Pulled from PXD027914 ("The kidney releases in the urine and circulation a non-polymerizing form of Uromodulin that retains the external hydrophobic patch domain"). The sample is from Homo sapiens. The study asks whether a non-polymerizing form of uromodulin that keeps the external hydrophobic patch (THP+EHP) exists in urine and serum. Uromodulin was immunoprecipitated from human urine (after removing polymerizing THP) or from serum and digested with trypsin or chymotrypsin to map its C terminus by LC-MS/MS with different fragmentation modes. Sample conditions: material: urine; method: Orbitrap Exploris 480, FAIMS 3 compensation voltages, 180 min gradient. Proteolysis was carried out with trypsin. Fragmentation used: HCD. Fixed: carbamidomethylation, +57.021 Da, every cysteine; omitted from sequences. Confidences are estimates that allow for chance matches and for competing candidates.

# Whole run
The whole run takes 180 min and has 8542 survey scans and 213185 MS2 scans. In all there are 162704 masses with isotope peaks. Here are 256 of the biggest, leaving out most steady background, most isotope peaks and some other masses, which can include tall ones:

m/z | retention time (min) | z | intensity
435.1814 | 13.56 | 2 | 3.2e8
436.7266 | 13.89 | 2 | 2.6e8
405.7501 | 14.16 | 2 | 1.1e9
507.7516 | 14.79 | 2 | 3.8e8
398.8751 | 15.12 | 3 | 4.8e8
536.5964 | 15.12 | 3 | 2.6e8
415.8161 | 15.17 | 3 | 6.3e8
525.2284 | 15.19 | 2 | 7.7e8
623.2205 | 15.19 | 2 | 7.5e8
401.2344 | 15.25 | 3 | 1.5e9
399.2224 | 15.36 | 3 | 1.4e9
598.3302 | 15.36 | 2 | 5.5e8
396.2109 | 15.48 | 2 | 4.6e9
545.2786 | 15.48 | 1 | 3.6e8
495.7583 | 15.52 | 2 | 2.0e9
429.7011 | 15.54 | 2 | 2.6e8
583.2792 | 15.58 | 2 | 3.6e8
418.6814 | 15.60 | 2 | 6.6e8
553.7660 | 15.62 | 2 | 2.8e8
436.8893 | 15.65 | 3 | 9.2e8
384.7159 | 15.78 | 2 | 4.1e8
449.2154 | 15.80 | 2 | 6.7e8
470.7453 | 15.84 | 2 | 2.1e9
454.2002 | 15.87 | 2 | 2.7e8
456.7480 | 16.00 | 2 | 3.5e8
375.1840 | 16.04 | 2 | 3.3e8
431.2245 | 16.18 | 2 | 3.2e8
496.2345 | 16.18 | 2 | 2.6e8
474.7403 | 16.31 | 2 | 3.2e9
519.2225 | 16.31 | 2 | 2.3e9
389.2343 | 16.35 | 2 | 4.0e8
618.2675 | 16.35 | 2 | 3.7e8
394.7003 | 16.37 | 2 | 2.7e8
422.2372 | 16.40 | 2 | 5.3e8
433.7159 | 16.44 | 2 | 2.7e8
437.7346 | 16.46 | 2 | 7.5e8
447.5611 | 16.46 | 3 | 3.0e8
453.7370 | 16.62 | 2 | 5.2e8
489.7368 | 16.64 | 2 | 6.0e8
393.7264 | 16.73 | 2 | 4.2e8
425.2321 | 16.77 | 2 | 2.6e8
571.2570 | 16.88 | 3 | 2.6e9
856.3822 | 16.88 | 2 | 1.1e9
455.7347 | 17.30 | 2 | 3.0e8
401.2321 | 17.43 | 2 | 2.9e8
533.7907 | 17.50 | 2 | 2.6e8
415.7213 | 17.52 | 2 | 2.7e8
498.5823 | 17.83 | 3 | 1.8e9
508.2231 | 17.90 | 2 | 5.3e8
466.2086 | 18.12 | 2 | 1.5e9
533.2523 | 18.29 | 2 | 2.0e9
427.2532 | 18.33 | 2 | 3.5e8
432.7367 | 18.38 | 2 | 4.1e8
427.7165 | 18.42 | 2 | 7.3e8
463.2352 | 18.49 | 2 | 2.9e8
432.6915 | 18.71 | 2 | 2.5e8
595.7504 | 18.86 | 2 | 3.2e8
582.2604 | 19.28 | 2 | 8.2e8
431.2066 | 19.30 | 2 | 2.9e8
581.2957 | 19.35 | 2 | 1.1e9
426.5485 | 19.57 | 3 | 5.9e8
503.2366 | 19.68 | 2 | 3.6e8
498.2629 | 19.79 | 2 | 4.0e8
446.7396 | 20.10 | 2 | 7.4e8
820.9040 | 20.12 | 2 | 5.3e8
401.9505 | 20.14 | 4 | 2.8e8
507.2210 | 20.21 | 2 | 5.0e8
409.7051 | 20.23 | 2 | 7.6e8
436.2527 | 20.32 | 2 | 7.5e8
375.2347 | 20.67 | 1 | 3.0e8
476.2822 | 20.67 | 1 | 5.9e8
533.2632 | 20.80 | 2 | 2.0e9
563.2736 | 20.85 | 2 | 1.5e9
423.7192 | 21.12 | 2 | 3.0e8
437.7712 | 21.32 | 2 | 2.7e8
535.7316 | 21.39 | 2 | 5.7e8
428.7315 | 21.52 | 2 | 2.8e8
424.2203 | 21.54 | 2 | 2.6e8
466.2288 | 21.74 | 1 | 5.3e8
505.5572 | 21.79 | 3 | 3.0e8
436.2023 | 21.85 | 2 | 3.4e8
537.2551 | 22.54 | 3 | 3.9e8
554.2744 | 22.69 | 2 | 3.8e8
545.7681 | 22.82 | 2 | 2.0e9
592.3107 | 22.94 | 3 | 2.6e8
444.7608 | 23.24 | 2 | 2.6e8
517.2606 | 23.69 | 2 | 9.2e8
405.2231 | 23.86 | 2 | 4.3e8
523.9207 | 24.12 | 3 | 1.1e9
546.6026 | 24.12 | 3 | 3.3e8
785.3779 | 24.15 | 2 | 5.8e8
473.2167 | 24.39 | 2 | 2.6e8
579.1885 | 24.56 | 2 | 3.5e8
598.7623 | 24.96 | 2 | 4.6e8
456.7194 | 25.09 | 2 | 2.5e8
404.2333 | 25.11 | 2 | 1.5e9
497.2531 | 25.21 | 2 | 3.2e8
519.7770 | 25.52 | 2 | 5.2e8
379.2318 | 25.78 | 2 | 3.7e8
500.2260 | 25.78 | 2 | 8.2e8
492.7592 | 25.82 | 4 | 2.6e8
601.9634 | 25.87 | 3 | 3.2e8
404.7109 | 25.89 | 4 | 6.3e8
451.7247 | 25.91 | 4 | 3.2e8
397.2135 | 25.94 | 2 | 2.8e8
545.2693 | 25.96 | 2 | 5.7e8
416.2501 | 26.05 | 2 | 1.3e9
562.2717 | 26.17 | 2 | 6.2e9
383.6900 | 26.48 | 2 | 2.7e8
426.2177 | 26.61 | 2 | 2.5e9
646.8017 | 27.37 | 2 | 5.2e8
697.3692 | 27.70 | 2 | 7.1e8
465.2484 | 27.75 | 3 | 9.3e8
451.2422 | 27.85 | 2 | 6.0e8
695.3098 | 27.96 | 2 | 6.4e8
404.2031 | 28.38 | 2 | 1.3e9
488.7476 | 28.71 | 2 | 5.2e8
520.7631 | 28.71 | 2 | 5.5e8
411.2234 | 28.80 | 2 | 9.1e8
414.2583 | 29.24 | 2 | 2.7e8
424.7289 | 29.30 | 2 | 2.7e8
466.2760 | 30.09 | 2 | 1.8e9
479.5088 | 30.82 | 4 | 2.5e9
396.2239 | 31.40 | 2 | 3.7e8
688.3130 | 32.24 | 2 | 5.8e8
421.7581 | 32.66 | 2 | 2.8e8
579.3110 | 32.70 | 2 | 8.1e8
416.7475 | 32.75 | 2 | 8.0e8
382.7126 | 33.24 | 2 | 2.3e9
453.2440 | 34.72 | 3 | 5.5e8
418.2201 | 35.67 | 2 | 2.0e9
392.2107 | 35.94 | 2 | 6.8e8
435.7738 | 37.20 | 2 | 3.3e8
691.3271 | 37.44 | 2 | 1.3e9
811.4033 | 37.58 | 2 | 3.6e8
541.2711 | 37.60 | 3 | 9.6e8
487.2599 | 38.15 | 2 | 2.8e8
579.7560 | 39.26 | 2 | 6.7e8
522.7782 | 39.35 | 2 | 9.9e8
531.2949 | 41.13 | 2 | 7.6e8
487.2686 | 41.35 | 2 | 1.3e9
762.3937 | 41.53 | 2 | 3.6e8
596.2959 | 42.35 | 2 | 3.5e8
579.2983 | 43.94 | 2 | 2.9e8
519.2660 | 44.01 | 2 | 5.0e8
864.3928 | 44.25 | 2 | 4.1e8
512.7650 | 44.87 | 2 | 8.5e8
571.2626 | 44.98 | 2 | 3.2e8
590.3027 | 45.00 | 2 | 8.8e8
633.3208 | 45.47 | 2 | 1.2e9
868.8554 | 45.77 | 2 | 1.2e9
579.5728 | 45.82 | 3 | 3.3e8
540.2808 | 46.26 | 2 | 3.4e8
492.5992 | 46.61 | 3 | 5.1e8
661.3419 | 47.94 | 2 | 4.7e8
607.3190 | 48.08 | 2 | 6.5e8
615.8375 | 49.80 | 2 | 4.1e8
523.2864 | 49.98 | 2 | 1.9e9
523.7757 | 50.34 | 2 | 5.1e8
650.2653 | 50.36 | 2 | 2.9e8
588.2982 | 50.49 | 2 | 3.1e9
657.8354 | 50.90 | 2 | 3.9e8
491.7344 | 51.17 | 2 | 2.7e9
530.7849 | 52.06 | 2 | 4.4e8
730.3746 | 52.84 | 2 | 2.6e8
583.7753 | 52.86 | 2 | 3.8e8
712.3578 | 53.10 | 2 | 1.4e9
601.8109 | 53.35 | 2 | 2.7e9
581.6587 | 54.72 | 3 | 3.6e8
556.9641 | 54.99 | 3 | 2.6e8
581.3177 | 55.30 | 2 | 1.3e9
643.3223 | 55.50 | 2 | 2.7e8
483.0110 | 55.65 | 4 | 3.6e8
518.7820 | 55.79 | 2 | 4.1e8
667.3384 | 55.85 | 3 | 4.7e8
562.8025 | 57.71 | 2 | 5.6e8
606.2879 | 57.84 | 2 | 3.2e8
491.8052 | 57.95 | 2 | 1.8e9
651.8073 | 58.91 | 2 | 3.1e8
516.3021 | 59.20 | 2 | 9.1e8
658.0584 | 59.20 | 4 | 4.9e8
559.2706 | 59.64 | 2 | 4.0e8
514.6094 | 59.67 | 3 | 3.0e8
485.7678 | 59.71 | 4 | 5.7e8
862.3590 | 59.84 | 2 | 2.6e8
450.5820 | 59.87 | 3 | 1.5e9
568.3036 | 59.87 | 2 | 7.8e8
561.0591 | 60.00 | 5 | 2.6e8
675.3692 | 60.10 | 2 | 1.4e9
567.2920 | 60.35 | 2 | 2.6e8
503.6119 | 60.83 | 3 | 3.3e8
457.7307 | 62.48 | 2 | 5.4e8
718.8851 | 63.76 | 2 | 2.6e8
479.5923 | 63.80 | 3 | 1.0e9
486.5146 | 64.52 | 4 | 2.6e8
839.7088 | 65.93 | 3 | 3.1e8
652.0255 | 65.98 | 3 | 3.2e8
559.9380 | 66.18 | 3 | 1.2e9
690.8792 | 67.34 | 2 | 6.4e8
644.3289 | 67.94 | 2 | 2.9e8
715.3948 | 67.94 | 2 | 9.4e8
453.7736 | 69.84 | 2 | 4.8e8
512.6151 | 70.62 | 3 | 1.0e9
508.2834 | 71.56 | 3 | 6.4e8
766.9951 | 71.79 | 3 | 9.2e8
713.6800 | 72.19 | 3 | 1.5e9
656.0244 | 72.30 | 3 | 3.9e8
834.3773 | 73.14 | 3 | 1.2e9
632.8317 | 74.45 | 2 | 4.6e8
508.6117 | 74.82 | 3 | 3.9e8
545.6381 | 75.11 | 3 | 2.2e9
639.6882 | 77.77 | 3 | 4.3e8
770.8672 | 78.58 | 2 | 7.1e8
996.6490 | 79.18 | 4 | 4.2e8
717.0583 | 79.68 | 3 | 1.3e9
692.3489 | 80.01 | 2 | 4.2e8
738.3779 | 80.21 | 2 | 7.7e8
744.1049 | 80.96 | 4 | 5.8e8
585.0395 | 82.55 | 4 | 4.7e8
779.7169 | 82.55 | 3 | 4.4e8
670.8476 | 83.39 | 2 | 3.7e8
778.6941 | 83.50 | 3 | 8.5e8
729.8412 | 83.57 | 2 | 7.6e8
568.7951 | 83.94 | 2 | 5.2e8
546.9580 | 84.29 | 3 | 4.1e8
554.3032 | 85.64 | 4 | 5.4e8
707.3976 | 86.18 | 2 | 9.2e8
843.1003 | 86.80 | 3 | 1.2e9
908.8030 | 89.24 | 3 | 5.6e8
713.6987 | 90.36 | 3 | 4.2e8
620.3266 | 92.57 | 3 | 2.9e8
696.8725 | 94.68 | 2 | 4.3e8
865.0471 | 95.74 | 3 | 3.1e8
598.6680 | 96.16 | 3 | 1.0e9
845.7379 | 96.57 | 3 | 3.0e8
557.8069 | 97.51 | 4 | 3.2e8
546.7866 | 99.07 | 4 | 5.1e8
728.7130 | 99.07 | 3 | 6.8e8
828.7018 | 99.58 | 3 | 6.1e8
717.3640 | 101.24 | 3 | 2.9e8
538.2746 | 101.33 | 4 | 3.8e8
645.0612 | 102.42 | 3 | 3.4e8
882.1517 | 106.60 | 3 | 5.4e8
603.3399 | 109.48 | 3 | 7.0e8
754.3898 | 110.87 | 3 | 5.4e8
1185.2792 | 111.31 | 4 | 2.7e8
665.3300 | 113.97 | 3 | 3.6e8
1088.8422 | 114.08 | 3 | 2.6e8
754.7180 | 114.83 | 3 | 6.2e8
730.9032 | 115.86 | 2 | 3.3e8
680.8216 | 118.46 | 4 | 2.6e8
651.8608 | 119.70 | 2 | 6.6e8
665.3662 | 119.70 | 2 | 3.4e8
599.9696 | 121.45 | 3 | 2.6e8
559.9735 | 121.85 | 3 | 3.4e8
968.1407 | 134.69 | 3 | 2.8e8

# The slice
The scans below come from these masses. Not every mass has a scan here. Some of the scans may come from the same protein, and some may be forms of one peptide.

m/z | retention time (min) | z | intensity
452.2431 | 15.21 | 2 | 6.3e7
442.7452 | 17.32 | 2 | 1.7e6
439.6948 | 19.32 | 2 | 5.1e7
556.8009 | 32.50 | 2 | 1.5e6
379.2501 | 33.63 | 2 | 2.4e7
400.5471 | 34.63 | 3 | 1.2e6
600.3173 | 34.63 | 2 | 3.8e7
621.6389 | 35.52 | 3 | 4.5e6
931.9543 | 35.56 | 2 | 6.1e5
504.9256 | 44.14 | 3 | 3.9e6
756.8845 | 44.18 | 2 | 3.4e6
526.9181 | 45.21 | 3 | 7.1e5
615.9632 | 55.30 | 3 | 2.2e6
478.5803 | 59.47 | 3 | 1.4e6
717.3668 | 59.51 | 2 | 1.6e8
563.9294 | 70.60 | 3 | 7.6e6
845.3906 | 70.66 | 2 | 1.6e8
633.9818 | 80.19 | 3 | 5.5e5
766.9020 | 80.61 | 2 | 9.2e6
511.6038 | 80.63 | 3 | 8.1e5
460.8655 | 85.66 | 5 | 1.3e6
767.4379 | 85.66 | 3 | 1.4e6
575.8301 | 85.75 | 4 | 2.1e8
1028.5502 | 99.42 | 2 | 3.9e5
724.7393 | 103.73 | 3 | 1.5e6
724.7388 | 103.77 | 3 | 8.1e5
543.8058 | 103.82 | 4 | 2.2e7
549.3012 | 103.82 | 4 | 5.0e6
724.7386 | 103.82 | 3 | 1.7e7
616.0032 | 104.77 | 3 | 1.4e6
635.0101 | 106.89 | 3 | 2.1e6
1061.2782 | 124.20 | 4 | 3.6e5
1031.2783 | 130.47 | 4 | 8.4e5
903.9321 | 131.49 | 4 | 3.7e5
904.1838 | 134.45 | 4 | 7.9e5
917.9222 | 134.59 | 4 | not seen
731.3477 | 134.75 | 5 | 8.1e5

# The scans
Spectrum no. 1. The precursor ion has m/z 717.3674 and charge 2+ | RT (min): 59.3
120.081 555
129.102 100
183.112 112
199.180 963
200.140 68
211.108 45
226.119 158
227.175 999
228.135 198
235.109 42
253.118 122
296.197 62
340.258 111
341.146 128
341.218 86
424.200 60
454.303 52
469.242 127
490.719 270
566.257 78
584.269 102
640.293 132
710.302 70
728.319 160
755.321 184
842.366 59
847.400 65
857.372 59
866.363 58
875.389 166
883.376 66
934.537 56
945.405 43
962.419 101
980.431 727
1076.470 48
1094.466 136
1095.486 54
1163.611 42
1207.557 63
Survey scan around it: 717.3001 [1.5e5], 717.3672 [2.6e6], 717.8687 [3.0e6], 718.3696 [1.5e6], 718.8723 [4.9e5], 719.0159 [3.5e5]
Top hit: ILLNPQDKDGSFS (prob. 99%)
Annotated peaks:
253.118  y2
640.293  y6
755.321  y7
883.376  y8
980.431  y9
490.719  y9^2
1094.466  y10
1207.557  y11
227.175  b2
340.258  b3
454.303  b4
235.109  y2-H2O
866.363  y8-NH3
962.419  y9-H2O
1076.470  y10-H2O
1163.611  b11-H2O
199.180  a2
200.140  internal-LN-CO
226.119  internal-PQ
228.135  internal-LN
341.146  internal-PQD
341.218  internal-LLN
469.242  internal-PQDK
584.269  internal-PQDKD
120.081  imm. F

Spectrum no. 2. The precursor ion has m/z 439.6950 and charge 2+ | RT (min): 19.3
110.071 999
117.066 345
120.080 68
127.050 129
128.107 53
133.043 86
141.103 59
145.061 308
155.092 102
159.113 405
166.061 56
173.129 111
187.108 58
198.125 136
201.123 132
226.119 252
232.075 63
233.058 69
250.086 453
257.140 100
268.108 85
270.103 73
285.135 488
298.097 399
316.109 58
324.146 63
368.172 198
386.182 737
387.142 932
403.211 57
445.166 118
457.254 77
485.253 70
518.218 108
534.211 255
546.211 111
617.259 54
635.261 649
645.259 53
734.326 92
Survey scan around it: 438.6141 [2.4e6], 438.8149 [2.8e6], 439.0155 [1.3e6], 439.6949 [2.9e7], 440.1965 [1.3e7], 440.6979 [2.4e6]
Top hit: GSVTFHCA (prob. 99%)
Annotated peaks:
250.086  y2
387.142  y3
534.211  y4
635.261  y5
734.326  y6
145.061  b2
232.075  y2-H2O
127.050  b2-H2O
226.119  b3-H2O
117.066  a2
159.113  internal-SV-CO
173.129  internal-VT-CO
187.108  internal-SV
201.123  internal-VT
257.140  internal-FH-CO
270.103  internal-HC-CO
285.135  internal-FH
298.097  internal-HC
368.172  internal-TFH-H2O
386.182  internal-TFH
445.166  internal-FHC
485.253  internal-VTFH
546.211  internal-TFHC
110.071  imm. H
120.080  imm. F
133.043  imm. C(cam)

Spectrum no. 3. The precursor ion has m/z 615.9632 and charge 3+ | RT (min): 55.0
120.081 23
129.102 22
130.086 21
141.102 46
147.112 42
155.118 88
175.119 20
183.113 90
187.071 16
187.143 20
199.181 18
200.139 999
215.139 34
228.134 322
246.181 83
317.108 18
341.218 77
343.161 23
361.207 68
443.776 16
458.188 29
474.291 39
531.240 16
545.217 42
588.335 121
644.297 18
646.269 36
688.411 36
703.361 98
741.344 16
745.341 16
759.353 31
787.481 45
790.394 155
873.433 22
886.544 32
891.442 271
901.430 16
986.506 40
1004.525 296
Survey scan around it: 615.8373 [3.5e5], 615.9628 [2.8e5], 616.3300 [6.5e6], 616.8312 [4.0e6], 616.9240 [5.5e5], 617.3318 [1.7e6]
Top hit: (pyro)-QSSGENCDVVVNTLGKR (prob. 90%)
Annotated peaks:
175.119  y1
688.411  y6
787.481  y7
886.544  y8
443.776  y8^2

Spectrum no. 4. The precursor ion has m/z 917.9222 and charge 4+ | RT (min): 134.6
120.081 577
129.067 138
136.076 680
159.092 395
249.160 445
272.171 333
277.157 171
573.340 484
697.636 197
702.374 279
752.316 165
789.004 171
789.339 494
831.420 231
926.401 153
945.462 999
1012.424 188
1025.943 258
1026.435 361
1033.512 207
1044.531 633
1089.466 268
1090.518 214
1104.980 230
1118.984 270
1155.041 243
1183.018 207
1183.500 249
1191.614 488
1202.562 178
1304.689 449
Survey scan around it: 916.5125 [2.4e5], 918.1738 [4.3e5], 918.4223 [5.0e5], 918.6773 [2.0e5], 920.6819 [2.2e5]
Top hit: YLCGAHSDGQLQEGSPIQAWQLFVNEESTIPR with a calcium ion in place of two protons (+37.947 Da); the site is not settled (prob. 40%)
Annotated peaks:
272.171  y2
573.340  y5
702.374  y6
831.420  y7
945.462  y8
1044.531  y9
1191.614  y10
1304.689  y11
277.157  b2
789.339  b7
926.401  b17^2
1025.943  b19^2
1118.984  b20^2
1183.018  b21^2
249.160  a2
129.067  internal-GA
120.081  imm. F
136.076  imm. Y
159.092  imm. W

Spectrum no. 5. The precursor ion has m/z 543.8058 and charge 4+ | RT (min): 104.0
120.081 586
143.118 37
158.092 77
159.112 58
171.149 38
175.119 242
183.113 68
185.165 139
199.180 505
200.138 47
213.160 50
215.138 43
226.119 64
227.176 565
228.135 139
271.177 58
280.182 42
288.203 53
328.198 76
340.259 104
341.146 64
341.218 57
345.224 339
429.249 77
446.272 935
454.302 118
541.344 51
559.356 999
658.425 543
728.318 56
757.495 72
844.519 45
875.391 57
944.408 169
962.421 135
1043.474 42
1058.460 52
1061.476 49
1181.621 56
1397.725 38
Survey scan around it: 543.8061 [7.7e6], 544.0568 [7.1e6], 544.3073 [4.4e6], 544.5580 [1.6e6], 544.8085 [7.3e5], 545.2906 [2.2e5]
Relative to scan 1, this peptide measures about 738.47 Da heavier. Shared peaks include that scan's b2, b3 and b4.
Top hit: ILLNPQDKDGSFSVVITGLR (prob. 99%)
Annotated peaks:
175.119  y1
288.203  y2
345.224  y3
446.272  y4
559.356  y5
280.182  y5^2
658.425  y6
757.495  y7
844.519  y8
227.176  b2
340.259  b3
454.302  b4
1181.621  b11
158.092  y1-NH3
271.177  y2-NH3
328.198  y3-NH3
429.249  y4-NH3
541.344  y5-H2O
199.180  a2
185.165  internal-VI-CO
200.138  internal-LN-CO
213.160  internal-VI
215.138  internal-IT
226.119  internal-PQ
228.135  internal-LN
341.146  internal-PQD
341.218  internal-LLN
120.081  imm. F

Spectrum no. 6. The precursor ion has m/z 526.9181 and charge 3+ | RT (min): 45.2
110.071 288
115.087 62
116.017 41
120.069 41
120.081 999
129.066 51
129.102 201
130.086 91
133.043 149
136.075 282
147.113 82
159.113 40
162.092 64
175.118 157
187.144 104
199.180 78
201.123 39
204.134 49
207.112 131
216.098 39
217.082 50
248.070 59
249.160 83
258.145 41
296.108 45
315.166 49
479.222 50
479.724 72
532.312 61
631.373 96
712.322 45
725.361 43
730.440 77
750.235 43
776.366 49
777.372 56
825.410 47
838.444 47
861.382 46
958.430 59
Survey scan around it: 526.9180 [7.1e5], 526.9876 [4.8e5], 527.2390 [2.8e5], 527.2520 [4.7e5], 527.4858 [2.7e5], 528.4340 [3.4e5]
Top hit: SSGENCDVVVNTLGK (prob. 99%)
Annotated peaks:
147.113  y1
204.134  y2
159.113  y3^2
532.312  y5
631.373  y6
730.440  y7
750.235  b7
129.102  y1-H2O
130.086  y1-NH3
201.123  y4-NH3^2
258.145  y5-NH3^2
133.043  imm. C(cam)

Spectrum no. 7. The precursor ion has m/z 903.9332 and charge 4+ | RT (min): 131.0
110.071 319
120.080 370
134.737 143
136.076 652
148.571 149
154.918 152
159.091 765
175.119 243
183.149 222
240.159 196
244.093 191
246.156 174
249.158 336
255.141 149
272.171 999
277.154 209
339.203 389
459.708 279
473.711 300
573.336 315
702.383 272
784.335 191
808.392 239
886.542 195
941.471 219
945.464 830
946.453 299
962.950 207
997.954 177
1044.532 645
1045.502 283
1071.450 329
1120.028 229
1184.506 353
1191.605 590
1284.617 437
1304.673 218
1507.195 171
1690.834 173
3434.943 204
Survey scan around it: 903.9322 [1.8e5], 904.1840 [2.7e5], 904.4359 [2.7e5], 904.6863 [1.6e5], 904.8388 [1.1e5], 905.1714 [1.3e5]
Top hit: YLCGAHS(-h2o)DGQLQEGSPIQAWQLFVNEESTIPR (prob. 20%); YLCGAHSD(-h2o)GQLQEGSPIQAWQLFVNEESTIPR (prob. 15%)
The doubt is over which residue is modified.
Annotated peaks for the leading candidate:
175.119  y1
272.171  y2
573.336  y5
702.383  y6
945.464  y8
1044.532  y9
1191.605  y10
1304.673  y11
277.154  b2
1184.506  b11
997.954  b19^2
255.141  y2-NH3
784.335  b15-H2O^2
249.158  a2
244.093  internal-NE
339.203  internal-PIQ
110.071  imm. H
120.080  imm. F
136.076  imm. Y
159.091  imm. W

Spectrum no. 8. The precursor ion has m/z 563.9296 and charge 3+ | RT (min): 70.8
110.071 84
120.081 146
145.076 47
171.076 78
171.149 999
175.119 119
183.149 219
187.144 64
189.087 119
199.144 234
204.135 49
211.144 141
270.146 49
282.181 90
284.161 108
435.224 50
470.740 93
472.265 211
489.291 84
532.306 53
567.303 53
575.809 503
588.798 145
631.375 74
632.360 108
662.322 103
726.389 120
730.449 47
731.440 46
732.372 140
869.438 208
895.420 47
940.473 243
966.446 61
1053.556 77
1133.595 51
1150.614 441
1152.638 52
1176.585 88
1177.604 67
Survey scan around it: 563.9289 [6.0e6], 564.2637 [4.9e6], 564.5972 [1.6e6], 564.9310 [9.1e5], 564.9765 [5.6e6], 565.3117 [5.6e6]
Relative to scan 3, this peptide measures about 156.10 Da lighter. Moved by the same mass: that scan's y6 to 532.306 (y5 here), y7 to 631.375 (y6 here), y8 to 730.449 (y7 here).
Top hit: (pyro)-QSSGENCDVVVNTLGK (prob. 90%)
Annotated peaks:
204.135  y2
532.306  y5
631.375  y6
730.449  y7
171.076  a2

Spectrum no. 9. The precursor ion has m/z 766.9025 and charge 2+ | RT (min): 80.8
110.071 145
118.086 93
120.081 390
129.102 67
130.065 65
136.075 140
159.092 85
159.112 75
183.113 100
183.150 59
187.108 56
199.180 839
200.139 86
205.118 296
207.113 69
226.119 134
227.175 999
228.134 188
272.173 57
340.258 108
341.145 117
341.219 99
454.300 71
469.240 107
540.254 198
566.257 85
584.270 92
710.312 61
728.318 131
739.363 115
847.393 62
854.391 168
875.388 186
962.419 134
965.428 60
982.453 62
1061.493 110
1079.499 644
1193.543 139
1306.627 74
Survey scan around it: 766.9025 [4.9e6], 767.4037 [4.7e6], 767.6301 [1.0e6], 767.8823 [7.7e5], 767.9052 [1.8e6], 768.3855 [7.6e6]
Against scan 1, this peptide measures about 99.07 Da heavier. The peaks in common include scan 1's b2, b3 and b4. Shifted by that mass, divided by the ion's charge: scan 1's y6 to 739.363 (y7 here), y7 to 854.391 (y8 here), y8 to 982.453 (y9 here), y9 to 1079.499 (y10 here), y9^2 to 540.254 (y10^2 here).
Top hit: ILLNPQDKDGSFSV (prob. 99%)
Annotated peaks:
118.086  y1
205.118  y2
739.363  y7
854.391  y8
982.453  y9
1079.499  y10
540.254  y10^2
1193.543  y11
1306.627  y12
227.175  b2
340.258  b3
454.300  b4
187.108  y2-H2O
965.428  y9-NH3
1061.493  y10-H2O
199.180  a2
200.139  internal-LN-CO
226.119  internal-PQ
228.134  internal-LN
341.145  internal-PQD
341.219  internal-LLN
469.240  internal-PQDK
584.270  internal-PQDKD
120.081  imm. F

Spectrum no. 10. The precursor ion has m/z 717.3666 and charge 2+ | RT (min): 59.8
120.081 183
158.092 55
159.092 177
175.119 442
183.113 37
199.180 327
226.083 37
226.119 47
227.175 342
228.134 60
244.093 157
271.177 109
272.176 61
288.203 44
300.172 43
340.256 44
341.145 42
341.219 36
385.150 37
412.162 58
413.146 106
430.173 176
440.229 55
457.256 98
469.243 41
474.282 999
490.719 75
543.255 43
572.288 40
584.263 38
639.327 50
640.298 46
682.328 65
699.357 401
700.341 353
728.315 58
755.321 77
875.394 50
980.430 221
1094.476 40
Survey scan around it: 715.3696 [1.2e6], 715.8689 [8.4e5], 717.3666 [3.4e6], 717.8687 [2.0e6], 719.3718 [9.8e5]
The same precursor as scan 1. Recurring here: that scan's b2, b3, y6, y7, y9, y9^2 and y10.
Top hit: ILLNPQDKDGSFS (prob. 80%)
Annotated peaks:
640.298  y6
755.321  y7
980.430  y9
490.719  y9^2
1094.476  y10
227.175  b2
340.256  b3
199.180  a2
341.145  internal-PQD
341.219  internal-LLN
469.243  internal-PQDK
584.263  internal-PQDKD
120.081  imm. F

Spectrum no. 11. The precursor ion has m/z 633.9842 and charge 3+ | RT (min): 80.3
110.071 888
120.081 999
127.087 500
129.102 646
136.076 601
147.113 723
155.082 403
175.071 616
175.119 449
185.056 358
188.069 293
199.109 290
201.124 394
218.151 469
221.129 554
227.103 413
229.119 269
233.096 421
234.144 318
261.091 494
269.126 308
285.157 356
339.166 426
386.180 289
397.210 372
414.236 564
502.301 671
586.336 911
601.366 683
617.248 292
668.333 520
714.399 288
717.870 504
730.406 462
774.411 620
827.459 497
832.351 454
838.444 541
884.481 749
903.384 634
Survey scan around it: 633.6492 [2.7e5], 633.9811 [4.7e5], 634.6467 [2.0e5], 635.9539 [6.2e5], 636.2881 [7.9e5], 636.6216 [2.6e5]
Top hit: (carb)-GSVTFHCALGPEVANVAK (prob. 85%)
Annotated peaks:
147.113  y1
218.151  y2
502.301  y5
601.366  y6
730.406  y7
827.459  y8
414.236  y8^2
884.481  y9
188.069  b2
832.351  b7
903.384  b8
129.102  y1-H2O
201.124  y2-NH3
269.126  b3-H2O
127.087  internal-GP-CO
155.082  internal-GP
199.109  internal-PE-CO
227.103  internal-PE
229.119  internal-EV
285.157  internal-VAN
397.210  internal-LGPE
110.071  imm. H
120.081  imm. F

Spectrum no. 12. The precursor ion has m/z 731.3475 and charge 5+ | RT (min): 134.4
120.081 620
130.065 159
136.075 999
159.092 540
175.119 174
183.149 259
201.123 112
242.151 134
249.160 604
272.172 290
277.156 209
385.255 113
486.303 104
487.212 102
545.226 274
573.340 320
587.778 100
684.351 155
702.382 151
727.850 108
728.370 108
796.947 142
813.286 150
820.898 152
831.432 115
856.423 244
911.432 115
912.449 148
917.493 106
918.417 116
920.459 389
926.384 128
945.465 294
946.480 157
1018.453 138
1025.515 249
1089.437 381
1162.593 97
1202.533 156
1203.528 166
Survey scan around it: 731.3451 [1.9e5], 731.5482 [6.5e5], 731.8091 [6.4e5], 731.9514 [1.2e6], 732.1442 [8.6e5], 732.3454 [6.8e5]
Top hit: no reliable match

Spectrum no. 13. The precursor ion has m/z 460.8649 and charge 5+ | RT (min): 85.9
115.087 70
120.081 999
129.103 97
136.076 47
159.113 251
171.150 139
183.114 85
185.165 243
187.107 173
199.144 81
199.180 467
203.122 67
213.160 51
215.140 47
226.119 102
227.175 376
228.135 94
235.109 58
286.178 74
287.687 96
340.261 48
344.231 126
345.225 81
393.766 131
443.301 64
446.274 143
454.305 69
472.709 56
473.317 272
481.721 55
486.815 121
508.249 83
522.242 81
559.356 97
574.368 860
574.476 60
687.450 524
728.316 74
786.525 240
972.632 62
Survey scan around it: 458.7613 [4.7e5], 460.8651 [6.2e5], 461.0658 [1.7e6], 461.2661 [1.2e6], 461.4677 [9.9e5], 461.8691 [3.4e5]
Against scan 5, the neutral mass is about 128.09 Da heavier. Recurring here: scan 5's b2, b3 and b4. Shifted by that mass, divided by the ion's charge: scan 5's y3 to 473.317 (y4 here), y4 to 574.368 (y5 here), y5 to 687.450 (y6 here), y5^2 to 344.231 (y6^2 here), y6 to 786.525 (y7 here).
Top hit: ILLNPQDKDGSFSVVITGLRK (prob. 90%)
Annotated peaks:
473.317  y4
574.368  y5
287.687  y5^2
687.450  y6
344.231  y6^2
786.525  y7
393.766  y7^2
443.301  y8^2
972.632  y9
486.815  y9^2
227.175  b2
340.261  b3
454.305  b4
129.103  y1-H2O
199.180  a2
159.113  internal-SV-CO
171.150  internal-VV-CO
185.165  internal-VI-CO
187.107  internal-SV
199.144  internal-VV
213.160  internal-VI
215.140  internal-IT
226.119  internal-PQ
228.135  internal-LN
235.109  internal-SF
286.178  internal-SVV
120.081  imm. F

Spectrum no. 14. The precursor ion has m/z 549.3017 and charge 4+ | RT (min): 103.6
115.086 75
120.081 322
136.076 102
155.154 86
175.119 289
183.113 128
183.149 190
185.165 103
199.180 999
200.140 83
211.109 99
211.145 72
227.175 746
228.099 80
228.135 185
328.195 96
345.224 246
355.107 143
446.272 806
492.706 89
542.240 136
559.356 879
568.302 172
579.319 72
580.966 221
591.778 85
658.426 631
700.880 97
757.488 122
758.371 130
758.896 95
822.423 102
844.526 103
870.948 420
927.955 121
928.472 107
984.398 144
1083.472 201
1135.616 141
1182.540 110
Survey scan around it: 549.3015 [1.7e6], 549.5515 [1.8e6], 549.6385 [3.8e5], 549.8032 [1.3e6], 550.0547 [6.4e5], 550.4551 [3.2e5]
Compared with scan 5, this peptide measures about 21.98 Da heavier. Recurring here: that scan's b2, y1, y3, y4, y5, y6, y7 and y8.
Top hit: ILLNPQDKDGSFSVVITGLR with a sodium ion in place of a proton (+21.982 Da) (unlocalised) (prob. 90%)
Annotated peaks:
175.119  y1
345.224  y3
446.272  y4
559.356  y5
658.426  y6
757.488  y7
844.526  y8
700.880  y13^2
822.423  y15^2
870.948  y16^2
580.966  y16^3
227.175  b2
328.195  y3-NH3
199.180  a2
200.140  internal-LN-CO
228.135  internal-LN
120.081  imm. F

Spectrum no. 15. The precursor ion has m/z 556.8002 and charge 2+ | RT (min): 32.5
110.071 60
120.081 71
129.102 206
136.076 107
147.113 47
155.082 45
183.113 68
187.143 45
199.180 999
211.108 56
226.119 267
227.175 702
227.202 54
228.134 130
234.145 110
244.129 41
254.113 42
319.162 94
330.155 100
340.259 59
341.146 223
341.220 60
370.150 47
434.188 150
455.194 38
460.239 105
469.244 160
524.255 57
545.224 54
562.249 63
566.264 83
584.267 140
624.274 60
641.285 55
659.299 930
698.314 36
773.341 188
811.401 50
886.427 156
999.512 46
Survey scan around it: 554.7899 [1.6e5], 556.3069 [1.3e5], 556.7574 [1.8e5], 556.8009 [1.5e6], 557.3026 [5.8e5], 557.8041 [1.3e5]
Relative to scan 1, this peptide measures about 321.13 Da lighter. Shared peaks include that scan's b2 and b3. Shifted by that mass, divided by the ion's charge: scan 1's y6 to 319.162 (y3 here), y7 to 434.188 (y4 here), y8 to 562.249 (y5 here), y9 to 659.299 (y6 here), y9^2 to 330.155 (y6^2 here).
Top hit: ILLNPQDKDG (prob. 99%)
Annotated peaks:
319.162  y3
434.188  y4
562.249  y5
659.299  y6
330.155  y6^2
773.341  y7
886.427  y8
999.512  y9
227.175  b2
340.259  b3
545.224  y5-NH3
641.285  y6-H2O
199.180  a2
226.119  internal-PQ
228.134  internal-LN
244.129  internal-DK
341.146  internal-PQD
341.220  internal-LLN
469.244  internal-PQDK
584.267  internal-PQDKD

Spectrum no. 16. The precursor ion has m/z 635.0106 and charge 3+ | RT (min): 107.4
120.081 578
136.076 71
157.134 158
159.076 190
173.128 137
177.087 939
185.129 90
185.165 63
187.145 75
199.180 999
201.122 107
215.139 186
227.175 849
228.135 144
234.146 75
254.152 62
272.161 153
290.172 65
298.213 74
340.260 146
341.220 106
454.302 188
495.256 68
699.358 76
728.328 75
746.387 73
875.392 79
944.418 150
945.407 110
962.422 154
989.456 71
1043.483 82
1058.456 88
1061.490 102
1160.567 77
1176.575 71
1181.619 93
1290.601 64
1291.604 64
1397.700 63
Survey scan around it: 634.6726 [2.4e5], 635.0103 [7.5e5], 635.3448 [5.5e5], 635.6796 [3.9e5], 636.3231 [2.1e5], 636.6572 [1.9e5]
Relative to scan 5, this peptide measures about 269.18 Da lighter. The peaks in common include that scan's b2, b3, b4 and b11. Shifted by that mass: scan 5's y4 to 177.087 (y2 here), y5 to 290.172 (y3 here).
Top hit: ILLNPQDKDGSFSVVITG (prob. 90%)
Annotated peaks:
177.087  y2
290.172  y3
227.175  b2
340.260  b3
454.302  b4
1181.619  b11
159.076  y2-H2O
272.161  y3-H2O
1397.700  b13-H2O
699.358  b13-H2O^2
199.180  a2
187.145  internal-IT-CO
215.139  internal-IT
228.135  internal-LN
341.220  internal-LLN
120.081  imm. F

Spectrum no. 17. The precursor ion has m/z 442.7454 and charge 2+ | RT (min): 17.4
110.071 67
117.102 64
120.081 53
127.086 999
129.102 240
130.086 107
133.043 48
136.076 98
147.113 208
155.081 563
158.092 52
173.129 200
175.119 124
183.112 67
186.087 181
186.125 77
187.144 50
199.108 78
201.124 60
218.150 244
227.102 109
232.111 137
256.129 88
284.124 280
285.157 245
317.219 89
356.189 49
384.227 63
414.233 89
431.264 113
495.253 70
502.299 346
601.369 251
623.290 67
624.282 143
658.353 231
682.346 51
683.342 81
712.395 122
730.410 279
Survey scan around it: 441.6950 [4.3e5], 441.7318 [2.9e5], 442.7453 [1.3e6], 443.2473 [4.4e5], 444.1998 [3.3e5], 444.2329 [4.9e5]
Relative to scan 11, the neutral mass is about 1015.45 Da lighter. The peaks in common include scan 11's y1, y2, y5, y6, y7 and y8^2.
Top hit: GPEVANVAK (prob. 99%)
Annotated peaks:
147.113  y1
218.150  y2
317.219  y3
431.264  y4
502.299  y5
601.369  y6
730.410  y7
414.233  y8^2
155.081  b2
284.124  b3
129.102  y1-H2O
130.086  y1-NH3
201.124  y2-NH3
712.395  y7-H2O
127.086  a2
256.129  a3
158.092  internal-AN-CO
186.087  internal-AN
199.108  internal-PE-CO
227.102  internal-PE
285.157  internal-VAN
384.227  internal-VANV

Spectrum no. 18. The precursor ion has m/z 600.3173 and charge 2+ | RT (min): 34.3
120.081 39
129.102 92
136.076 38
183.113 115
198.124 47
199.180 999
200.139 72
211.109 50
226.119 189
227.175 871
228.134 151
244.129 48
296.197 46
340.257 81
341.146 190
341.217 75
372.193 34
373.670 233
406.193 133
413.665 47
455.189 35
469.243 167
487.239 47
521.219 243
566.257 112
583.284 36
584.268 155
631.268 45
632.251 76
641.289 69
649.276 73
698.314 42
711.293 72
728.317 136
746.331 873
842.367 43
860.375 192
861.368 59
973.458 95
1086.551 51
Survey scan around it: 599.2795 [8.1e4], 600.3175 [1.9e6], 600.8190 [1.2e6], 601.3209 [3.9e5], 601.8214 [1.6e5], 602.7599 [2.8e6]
Against scan 15, this peptide measures about 87.03 Da heavier. Recurring here: that scan's b2 and b3. Moved by the same mass, divided by the ion's charge: scan 15's y3 to 406.193 (y4 here), y4 to 521.219 (y5 here), y5 to 649.276 (y6 here), y6 to 746.331 (y7 here), y6^2 to 373.670 (y7^2 here).
Top hit: ILLNPQDKDGS (prob. 99%)
Annotated peaks:
406.193  y4
521.219  y5
649.276  y6
746.331  y7
373.670  y7^2
860.375  y8
973.458  y9
1086.551  y10
227.175  b2
340.257  b3
631.268  y6-H2O
632.251  y6-NH3
728.317  y7-H2O
842.367  y8-H2O
199.180  a2
198.124  internal-PQ-CO
200.139  internal-LN-CO
226.119  internal-PQ
228.134  internal-LN
244.129  internal-DK
341.146  internal-PQD
341.217  internal-LLN
455.189  internal-NPQD
469.243  internal-PQDK
584.268  internal-PQDKD
641.289  internal-PQDKDG

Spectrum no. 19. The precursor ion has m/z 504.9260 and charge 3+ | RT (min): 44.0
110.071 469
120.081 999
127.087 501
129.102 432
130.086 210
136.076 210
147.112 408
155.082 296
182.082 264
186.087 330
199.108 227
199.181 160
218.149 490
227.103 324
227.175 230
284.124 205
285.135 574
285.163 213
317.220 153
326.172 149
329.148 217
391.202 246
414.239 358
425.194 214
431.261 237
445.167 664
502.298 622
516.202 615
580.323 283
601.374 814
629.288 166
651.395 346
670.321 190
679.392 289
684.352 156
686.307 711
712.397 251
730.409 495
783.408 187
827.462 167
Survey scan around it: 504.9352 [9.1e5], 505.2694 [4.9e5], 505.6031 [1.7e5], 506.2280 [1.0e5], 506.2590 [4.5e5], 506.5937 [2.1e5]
Against scan 17, this peptide measures about 628.28 Da heavier. Recurring here: that scan's y1, y2, y3, y4, y5, y7 and y8^2.
Top hit: FHCALGPEVANVAK (prob. 99%)
Annotated peaks:
147.112  y1
218.149  y2
317.220  y3
431.261  y4
502.298  y5
730.409  y7
827.462  y8
414.239  y8^2
285.135  b2
445.167  b3
516.202  b4
629.288  b5
686.307  b6
129.102  y1-H2O
130.086  y1-NH3
712.397  y7-H2O
127.087  internal-GP-CO
155.082  internal-GP
186.087  internal-AN
199.108  internal-PE-CO
227.103  internal-PE
284.124  internal-GPE
326.172  internal-PEV
110.071  imm. H
120.081  imm. F

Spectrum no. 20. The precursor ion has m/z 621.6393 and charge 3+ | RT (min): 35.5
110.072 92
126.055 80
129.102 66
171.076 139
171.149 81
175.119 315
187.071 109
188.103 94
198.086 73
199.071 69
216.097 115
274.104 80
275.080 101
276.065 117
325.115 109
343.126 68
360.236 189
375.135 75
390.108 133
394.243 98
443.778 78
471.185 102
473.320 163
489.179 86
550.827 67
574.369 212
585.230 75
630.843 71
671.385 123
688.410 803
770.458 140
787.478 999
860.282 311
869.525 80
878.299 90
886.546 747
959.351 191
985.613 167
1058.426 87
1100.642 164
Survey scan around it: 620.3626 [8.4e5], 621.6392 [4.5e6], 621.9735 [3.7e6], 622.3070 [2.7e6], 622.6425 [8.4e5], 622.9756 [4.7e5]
Compared with scan 3, this peptide measures about 17.03 Da heavier. Recurring here: scan 3's y1, y6, y7, y8 and y8^2.
Top hit: QSSGENCDVVVNTLGKR (prob. 99%)
Annotated peaks:
175.119  y1
360.236  y3
473.320  y4
574.369  y5
688.410  y6
787.478  y7
394.243  y7^2
886.546  y8
443.778  y8^2
985.613  y9
1100.642  y10
550.827  y10^2
630.843  y11^2
216.097  b2
878.299  b8
671.385  y6-NH3
770.458  y7-NH3
869.525  y8-NH3
198.086  b2-H2O
199.071  b2-NH3
343.126  b4-NH3
471.185  b5-H2O
585.230  b6-H2O
860.282  b8-H2O
959.351  b9-H2O
1058.426  b10-H2O
188.103  a2
187.071  internal-GE
274.104  internal-SGE
275.080  internal-NC
276.065  internal-CD
375.135  internal-CDV
390.108  internal-NCD
489.179  internal-NCDV

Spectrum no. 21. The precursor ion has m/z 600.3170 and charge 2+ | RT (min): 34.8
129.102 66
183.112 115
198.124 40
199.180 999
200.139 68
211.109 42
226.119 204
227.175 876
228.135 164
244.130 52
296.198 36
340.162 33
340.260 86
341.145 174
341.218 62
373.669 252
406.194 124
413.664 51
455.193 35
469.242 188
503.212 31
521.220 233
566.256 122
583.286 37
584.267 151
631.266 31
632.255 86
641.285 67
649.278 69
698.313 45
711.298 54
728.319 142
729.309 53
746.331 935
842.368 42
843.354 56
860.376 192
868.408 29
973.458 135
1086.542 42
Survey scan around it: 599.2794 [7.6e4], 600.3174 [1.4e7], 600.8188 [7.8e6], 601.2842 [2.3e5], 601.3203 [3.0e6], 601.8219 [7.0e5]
The same precursor as scan 18. Recurring here: scan 18's y4, y5, y6, y7, y7^2, y8, y9 and y10.
Top hit: ILLNPQDKDGS (prob. 99%)
Annotated peaks:
406.194  y4
521.220  y5
649.278  y6
746.331  y7
373.669  y7^2
860.376  y8
973.458  y9
1086.542  y10
227.175  b2
340.260  b3
503.212  y5-H2O
631.266  y6-H2O
632.255  y6-NH3
728.319  y7-H2O
729.309  y7-NH3
842.368  y8-H2O
843.354  y8-NH3
199.180  a2
198.124  internal-PQ-CO
200.139  internal-LN-CO
226.119  internal-PQ
228.135  internal-LN
244.130  internal-DK
340.162  internal-NPQ
341.145  internal-PQD
341.218  internal-LLN
469.242  internal-PQDK
584.267  internal-PQDKD
641.285  internal-PQDKDG

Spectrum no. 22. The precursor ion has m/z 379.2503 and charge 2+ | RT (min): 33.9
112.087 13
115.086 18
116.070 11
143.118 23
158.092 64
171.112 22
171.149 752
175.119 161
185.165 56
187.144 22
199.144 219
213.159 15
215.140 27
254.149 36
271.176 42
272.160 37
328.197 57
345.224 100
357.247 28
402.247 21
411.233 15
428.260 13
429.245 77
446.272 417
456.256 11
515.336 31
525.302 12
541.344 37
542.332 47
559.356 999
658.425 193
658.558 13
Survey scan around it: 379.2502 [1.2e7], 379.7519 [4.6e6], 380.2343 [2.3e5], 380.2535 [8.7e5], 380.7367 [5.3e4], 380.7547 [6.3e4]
Against scan 5, the neutral mass is about 1414.71 Da lighter. The peaks in common include scan 5's y1, y3, y4, y5 and y6.
Top hit: VVITGLR (prob. 99%)
Annotated peaks:
175.119  y1
345.224  y3
446.272  y4
559.356  y5
658.425  y6
199.144  b2
158.092  y1-NH3
271.176  y2-NH3
328.197  y3-NH3
428.260  y4-H2O
429.245  y4-NH3
541.344  y5-H2O
542.332  y5-NH3
171.149  a2
143.118  internal-GL-CO
171.112  internal-GL
185.165  internal-VI-CO
187.144  internal-IT-CO
213.159  internal-VI
215.140  internal-IT
254.149  internal-ITG-H2O
272.160  internal-ITG
112.087  imm. R-NH3

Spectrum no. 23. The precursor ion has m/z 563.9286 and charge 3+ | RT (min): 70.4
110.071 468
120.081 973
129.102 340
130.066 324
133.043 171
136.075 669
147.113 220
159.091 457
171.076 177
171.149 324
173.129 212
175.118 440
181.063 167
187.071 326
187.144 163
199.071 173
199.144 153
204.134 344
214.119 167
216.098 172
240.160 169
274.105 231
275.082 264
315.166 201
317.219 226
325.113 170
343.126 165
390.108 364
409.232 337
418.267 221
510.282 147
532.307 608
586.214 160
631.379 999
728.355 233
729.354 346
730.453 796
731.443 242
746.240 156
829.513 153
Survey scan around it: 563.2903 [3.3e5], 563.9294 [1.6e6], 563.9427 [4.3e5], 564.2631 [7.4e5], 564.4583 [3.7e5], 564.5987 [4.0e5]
Same precursor as scan 8 and at about the same time. Shared peaks include scan 8's y2, y5, y6 and y7.
Top hit: (pyro)-QSSGENCDVVVNTLGK (prob. 99%)
Annotated peaks:
147.113  y1
204.134  y2
317.219  y3
418.267  y4
532.307  y5
631.379  y6
730.453  y7
829.513  y8
199.071  b2
343.126  b4
586.214  b6
746.240  b7
129.102  y1-H2O
181.063  b2-H2O
325.113  b4-H2O
171.076  a2
274.105  internal-SGE
315.166  internal-VNT
390.108  internal-NCD
133.043  imm. C(cam)

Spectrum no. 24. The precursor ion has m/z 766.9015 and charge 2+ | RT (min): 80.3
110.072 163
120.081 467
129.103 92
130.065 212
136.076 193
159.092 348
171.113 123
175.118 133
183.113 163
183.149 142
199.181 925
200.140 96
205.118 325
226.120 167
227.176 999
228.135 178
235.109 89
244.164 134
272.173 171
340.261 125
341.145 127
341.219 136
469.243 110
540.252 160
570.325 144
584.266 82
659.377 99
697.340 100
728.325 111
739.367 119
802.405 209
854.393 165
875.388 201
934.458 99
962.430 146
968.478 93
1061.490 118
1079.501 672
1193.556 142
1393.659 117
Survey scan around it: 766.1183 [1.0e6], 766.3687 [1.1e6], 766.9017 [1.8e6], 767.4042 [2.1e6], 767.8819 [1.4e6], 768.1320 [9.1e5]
Same precursor as scan 9. The peaks in common include that scan's b2, b3, y2, y7, y8, y10, y10^2 and y11.
Top hit: ILLNPQDKDGSFSV (prob. 90%)
Annotated peaks:
205.118  y2
739.367  y7
854.393  y8
1079.501  y10
540.252  y10^2
1193.556  y11
227.176  b2
340.261  b3
1061.490  y10-H2O
199.181  a2
200.140  internal-LN-CO
226.120  internal-PQ
228.135  internal-LN
235.109  internal-SF
341.145  internal-PQD
341.219  internal-LLN
469.243  internal-PQDK
584.266  internal-PQDKD
120.081  imm. F

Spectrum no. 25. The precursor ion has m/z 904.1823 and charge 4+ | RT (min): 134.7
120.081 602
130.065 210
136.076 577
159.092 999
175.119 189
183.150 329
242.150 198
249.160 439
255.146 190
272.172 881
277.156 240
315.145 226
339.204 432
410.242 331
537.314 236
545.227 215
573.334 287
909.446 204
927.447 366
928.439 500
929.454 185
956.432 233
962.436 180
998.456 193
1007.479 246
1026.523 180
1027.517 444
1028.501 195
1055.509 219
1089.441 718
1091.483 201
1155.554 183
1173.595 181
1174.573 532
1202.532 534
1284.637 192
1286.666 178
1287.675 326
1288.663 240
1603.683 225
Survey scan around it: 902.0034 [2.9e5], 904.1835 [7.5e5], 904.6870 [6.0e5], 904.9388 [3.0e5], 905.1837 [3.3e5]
Top hit: YLCGAHSDGQLQEGSPIQAWQLFVN(-nh3)EESTIPR (prob. 40%)
Annotated peaks:
175.119  y1
272.172  y2
573.334  y5
928.439  y8
1027.517  y9
1174.573  y10
1287.675  y11
277.156  b2
1089.441  b10
545.227  b10^2
1202.532  b11
1603.683  b15
255.146  y2-NH3
962.436  b18-H2O^2
998.456  b19-NH3^2
1091.483  b20-NH3^2
249.160  a2
242.150  internal-QL
315.145  internal-WQ
339.204  internal-PIQ
410.242  internal-PIQA
120.081  imm. F
136.076  imm. Y
159.092  imm. W

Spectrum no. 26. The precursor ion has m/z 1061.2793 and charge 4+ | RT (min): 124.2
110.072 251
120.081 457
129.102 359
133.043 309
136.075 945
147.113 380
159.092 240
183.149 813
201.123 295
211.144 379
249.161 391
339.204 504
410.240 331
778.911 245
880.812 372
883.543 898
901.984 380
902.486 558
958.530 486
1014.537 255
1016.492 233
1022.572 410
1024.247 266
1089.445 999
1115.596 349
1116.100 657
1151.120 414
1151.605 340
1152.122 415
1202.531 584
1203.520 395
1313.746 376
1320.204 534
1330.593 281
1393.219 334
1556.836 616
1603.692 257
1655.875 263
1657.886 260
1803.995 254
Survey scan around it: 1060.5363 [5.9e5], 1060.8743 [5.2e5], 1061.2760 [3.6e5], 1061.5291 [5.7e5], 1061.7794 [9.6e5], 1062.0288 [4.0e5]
Top hit: YLCGAHSDGQLQEGSPIQAWQLFVNEESTIPRSPTVVK (prob. 90%)
Annotated peaks:
147.113  y1
883.543  y8
1313.746  y12
1556.836  y14
778.911  y14^2
1655.875  y15
901.984  y16^2
958.530  y17^2
1022.572  y18^2
1115.596  y19^2
1151.120  y20^2
1320.204  y23^2
1089.445  b10
1202.531  b11
1330.593  b12
1603.692  b15
129.102  y1-H2O
249.161  a2
183.149  internal-PI-CO
201.123  internal-TV
211.144  internal-PI
339.204  internal-PIQ
410.240  internal-PIQA
110.072  imm. H
120.081  imm. F
133.043  imm. C(cam)
136.075  imm. Y
159.092  imm. W
902.486  y16^2 M+1
1116.100  y19^2 M+1

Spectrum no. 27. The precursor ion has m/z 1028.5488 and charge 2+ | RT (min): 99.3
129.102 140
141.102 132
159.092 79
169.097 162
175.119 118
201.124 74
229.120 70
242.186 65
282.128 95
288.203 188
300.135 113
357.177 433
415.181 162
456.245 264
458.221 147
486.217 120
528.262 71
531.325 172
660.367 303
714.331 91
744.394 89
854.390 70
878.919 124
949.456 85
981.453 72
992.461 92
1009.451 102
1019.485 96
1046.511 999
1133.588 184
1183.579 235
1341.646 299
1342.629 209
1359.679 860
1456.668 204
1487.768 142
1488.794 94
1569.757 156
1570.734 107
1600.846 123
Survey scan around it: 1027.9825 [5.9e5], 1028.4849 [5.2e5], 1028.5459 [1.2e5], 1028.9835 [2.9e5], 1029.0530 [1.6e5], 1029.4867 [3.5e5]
Top hit: DLQVLKPEPELVYEDLR (prob. 99%)
Annotated peaks:
175.119  y1
288.203  y2
1133.588  y9
1359.679  y11
1487.768  y12
744.394  y12^2
1600.846  y13
229.120  b2
357.177  b3
456.245  b4
201.124  a2
242.186  internal-LK

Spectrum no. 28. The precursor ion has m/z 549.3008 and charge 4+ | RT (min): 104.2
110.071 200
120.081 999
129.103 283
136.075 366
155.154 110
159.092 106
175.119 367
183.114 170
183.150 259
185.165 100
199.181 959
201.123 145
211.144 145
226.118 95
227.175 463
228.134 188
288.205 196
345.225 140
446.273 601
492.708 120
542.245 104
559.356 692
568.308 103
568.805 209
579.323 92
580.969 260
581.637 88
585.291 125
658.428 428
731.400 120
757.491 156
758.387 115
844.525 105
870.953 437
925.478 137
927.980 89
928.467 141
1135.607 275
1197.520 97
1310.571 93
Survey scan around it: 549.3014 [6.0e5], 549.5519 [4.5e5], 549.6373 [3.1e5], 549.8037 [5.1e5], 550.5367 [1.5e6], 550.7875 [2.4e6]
The same precursor as scan 14. A modification may sit on another residue here, which would move the fragments between the two sites. Recurring here: scan 14's y3, y4, y5, y6, y7, y8, y16^2 and y16^3.
Top hit: ILLNPQDKDGSFSVVITGLR plus a sodium ion in place of a proton (+21.982 Da), site not determined (prob. 90%)
Annotated peaks:
175.119  y1
288.205  y2
345.225  y3
446.273  y4
559.356  y5
658.428  y6
757.491  y7
844.525  y8
758.387  y14^2
870.953  y16^2
580.969  y16^3
927.980  y17^2
227.175  b2
925.478  b17^2
199.181  a2
226.118  internal-PQ
228.134  internal-LN
120.081  imm. F

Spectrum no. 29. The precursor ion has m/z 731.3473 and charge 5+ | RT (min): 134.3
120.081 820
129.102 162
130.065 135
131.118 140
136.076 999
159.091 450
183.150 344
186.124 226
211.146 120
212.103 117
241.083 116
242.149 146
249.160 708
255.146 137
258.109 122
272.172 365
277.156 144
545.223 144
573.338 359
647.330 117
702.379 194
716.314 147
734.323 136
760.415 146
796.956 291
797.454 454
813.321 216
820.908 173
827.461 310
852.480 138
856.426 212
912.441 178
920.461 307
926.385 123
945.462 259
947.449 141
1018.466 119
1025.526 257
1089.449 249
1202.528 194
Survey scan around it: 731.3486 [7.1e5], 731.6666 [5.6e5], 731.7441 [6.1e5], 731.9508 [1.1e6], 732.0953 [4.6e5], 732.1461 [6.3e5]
Top hit: YLCGAHSDGQLQEGSPIQAWQLFVNEESTIPR with a sodium ion in place of a proton (+21.982 Da) (unlocalised) (prob. 40%)
Annotated peaks:
272.172  y2
573.338  y5
702.379  y6
820.908  y13^2
856.426  y14^2
920.461  y15^2
1025.526  y17^2
277.156  b2
1089.449  b10
545.223  b10^2
1202.528  b11
255.146  y2-NH3
249.160  a2
183.150  internal-PI-CO
211.146  internal-PI
242.149  internal-QL
258.109  internal-QE
120.081  imm. F
136.076  imm. Y
159.091  imm. W

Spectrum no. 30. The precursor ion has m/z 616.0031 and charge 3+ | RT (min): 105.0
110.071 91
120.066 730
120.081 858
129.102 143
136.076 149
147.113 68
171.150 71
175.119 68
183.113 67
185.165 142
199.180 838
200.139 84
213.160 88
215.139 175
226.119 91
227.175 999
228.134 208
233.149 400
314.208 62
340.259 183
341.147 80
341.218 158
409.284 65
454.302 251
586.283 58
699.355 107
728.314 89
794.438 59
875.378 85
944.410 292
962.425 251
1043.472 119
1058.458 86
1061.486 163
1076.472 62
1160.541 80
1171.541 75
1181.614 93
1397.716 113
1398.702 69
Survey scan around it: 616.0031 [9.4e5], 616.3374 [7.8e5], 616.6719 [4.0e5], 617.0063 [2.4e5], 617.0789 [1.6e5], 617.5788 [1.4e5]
Compared with scan 16, this peptide measures about 57.02 Da lighter. The peaks in common include scan 16's b2, b3, b4 and b11. Moved by the same mass: scan 16's y2 to 120.066 (y1 here), y3 to 233.149 (y2 here).
Top hit: ILLNPQDKDGSFSVVIT (prob. 90%)
Annotated peaks:
120.066  y1
233.149  y2
227.175  b2
340.259  b3
454.302  b4
794.438  b7
1181.614  b11
215.139  y2-H2O
314.208  y3-H2O
1397.716  b13-H2O
699.355  b13-H2O^2
199.180  a2
185.165  internal-VI-CO
200.139  internal-LN-CO
213.160  internal-VI
226.119  internal-PQ
228.134  internal-LN
341.147  internal-PQD
341.218  internal-LLN
120.081  imm. F

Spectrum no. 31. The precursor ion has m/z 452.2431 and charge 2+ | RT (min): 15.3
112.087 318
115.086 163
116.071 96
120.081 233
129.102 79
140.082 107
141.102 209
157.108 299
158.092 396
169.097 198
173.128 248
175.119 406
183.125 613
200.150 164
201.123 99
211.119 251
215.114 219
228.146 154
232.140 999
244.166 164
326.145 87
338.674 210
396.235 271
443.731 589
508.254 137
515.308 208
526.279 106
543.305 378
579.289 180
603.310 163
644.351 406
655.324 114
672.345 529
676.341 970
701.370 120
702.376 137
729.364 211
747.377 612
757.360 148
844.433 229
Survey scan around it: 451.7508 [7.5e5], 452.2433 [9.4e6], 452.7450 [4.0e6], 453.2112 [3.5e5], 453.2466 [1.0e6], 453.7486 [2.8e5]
Top hit: RAPAFEGR (prob. 99%)
Annotated peaks:
175.119  y1
232.140  y2
508.254  y4
579.289  y5
676.341  y6
338.674  y6^2
747.377  y7
228.146  b2
396.235  b4
543.305  b5
672.345  b6
729.364  b7
157.108  y1-H2O
158.092  y1-NH3
215.114  y2-NH3
211.119  b2-NH3
526.279  b5-NH3
655.324  b6-NH3
200.150  a2
515.308  a5
644.351  a6
701.370  a7
443.731  parent-NH3^2
141.102  internal-AP-CO
169.097  internal-AP
112.087  imm. R-NH3
120.081  imm. F

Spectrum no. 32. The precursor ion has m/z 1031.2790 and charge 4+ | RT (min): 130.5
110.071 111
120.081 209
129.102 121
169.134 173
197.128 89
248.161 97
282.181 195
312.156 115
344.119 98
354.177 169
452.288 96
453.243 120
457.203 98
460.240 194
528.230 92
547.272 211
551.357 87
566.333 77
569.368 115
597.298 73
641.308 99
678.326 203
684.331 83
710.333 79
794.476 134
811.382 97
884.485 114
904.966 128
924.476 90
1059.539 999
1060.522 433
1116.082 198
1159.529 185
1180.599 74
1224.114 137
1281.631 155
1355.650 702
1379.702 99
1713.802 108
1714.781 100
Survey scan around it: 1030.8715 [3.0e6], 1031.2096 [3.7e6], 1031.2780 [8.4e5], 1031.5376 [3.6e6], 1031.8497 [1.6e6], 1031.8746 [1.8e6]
Top hit: (carb)-NADLQVLKPEPELVYEDLRGSVTFHCALGPEVANVAK (prob. 30%)
Annotated peaks:
884.485  y9
344.119  b3
457.203  b4
684.331  b6
129.102  y1-H2O
110.071  imm. H
120.081  imm. F

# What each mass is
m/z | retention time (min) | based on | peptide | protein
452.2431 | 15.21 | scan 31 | RAPAFEGR | PIGR
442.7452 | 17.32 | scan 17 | GPEVANVAK | PIGR
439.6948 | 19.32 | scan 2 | GSVTFHCA | PIGR
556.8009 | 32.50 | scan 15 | ILLNPQDKDG | PIGR
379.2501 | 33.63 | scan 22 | VVITGLR | PIGR
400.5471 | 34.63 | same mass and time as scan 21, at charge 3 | ILLNPQDKDGS | PIGR
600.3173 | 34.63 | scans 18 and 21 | ILLNPQDKDGS | PIGR
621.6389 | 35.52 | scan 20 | QSSGENCDVVVNTLGKR | PIGR
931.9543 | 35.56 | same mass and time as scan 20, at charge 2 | QSSGENCDVVVNTLGKR | PIGR
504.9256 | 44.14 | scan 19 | FHCALGPEVANVAK | PIGR
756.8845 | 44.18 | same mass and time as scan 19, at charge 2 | FHCALGPEVANVAK | PIGR
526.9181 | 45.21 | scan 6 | SSGENCDVVVNTLGK | PIGR
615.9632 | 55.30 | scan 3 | (pyro)-QSSGENCDVVVNTLGKR | PIGR
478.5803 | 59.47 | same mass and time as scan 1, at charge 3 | ILLNPQDKDGSFS | PIGR
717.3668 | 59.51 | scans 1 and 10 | ILLNPQDKDGSFS | PIGR
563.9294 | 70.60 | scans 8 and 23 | (pyro)-QSSGENCDVVVNTLGK | PIGR
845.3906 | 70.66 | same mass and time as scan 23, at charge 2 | (pyro)-QSSGENCDVVVNTLGK | PIGR
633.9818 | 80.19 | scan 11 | (carb)-GSVTFHCALGPEVANVAK | PIGR
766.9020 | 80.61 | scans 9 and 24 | ILLNPQDKDGSFSV | PIGR
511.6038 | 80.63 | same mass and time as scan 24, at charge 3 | ILLNPQDKDGSFSV | PIGR
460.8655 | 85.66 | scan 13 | ILLNPQDKDGSFSVVITGLRK | PIGR
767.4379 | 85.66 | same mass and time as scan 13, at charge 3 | ILLNPQDKDGSFSVVITGLRK | PIGR
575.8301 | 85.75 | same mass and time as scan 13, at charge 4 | ILLNPQDKDGSFSVVITGLRK | PIGR
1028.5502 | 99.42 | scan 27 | DLQVLKPEPELVYEDLR | PIGR
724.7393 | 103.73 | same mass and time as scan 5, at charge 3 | ILLNPQDKDGSFSVVITGLR | PIGR
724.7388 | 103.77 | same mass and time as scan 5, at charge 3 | ILLNPQDKDGSFSVVITGLR | PIGR
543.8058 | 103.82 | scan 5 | ILLNPQDKDGSFSVVITGLR | PIGR
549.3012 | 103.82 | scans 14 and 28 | ILLNPQDKDGSFSVVITGLR + a sodium ion in place of a proton (+21.982 Da) (site open) | PIGR
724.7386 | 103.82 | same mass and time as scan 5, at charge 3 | ILLNPQDKDGSFSVVITGLR | PIGR
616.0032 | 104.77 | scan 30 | ILLNPQDKDGSFSVVIT | PIGR
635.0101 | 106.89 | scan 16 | ILLNPQDKDGSFSVVITG | PIGR
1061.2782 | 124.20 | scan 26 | YLCGAHSDGQLQEGSPIQAWQLFVNEESTIPRSPTVVK | PIGR
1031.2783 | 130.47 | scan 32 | (carb)-NADLQVLKPEPELVYEDLRGSVTFHCALGPEVANVAK (only a guess) | PIGR, if the peptide is right
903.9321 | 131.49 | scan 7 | YLCGAHS(-h2o)DGQLQEGSPIQAWQLFVNEESTIPR (only a guess) | PIGR, if the peptide is right
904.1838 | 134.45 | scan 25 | YLCGAHSDGQLQEGSPIQAWQLFVN(-nh3)EESTIPR (only a guess) | PIGR, if the peptide is right
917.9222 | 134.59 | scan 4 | YLCGAHSDGQLQEGSPIQAWQLFVNEESTIPR and a calcium ion in place of two protons (+37.947 Da), position not fixed by the fragments (only a guess) | PIGR, if the peptide is right
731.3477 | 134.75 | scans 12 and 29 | YLCGAHSDGQLQEGSPIQAWQLFVNEESTIPR and a sodium ion in place of a proton (+21.982 Da), position not fixed by the fragments (only a guess) | PIGR, if the peptide is right

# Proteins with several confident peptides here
- Scans 1, 2, 3, 5, 6, 8, 9, 11, 13, 14, 15, 16, 17, 18, 19, 20, 21, 22, 23, 24, 26, 27, 28, 30 and 31: 19 peptides of Polymeric immunoglobulin receptor (PIGR, P01833). These scans cover residues 234-268, 273-317 and 323-360 of its 764 residues. Scans 4, 7, 10, 25, 29 and 32 may belong here too.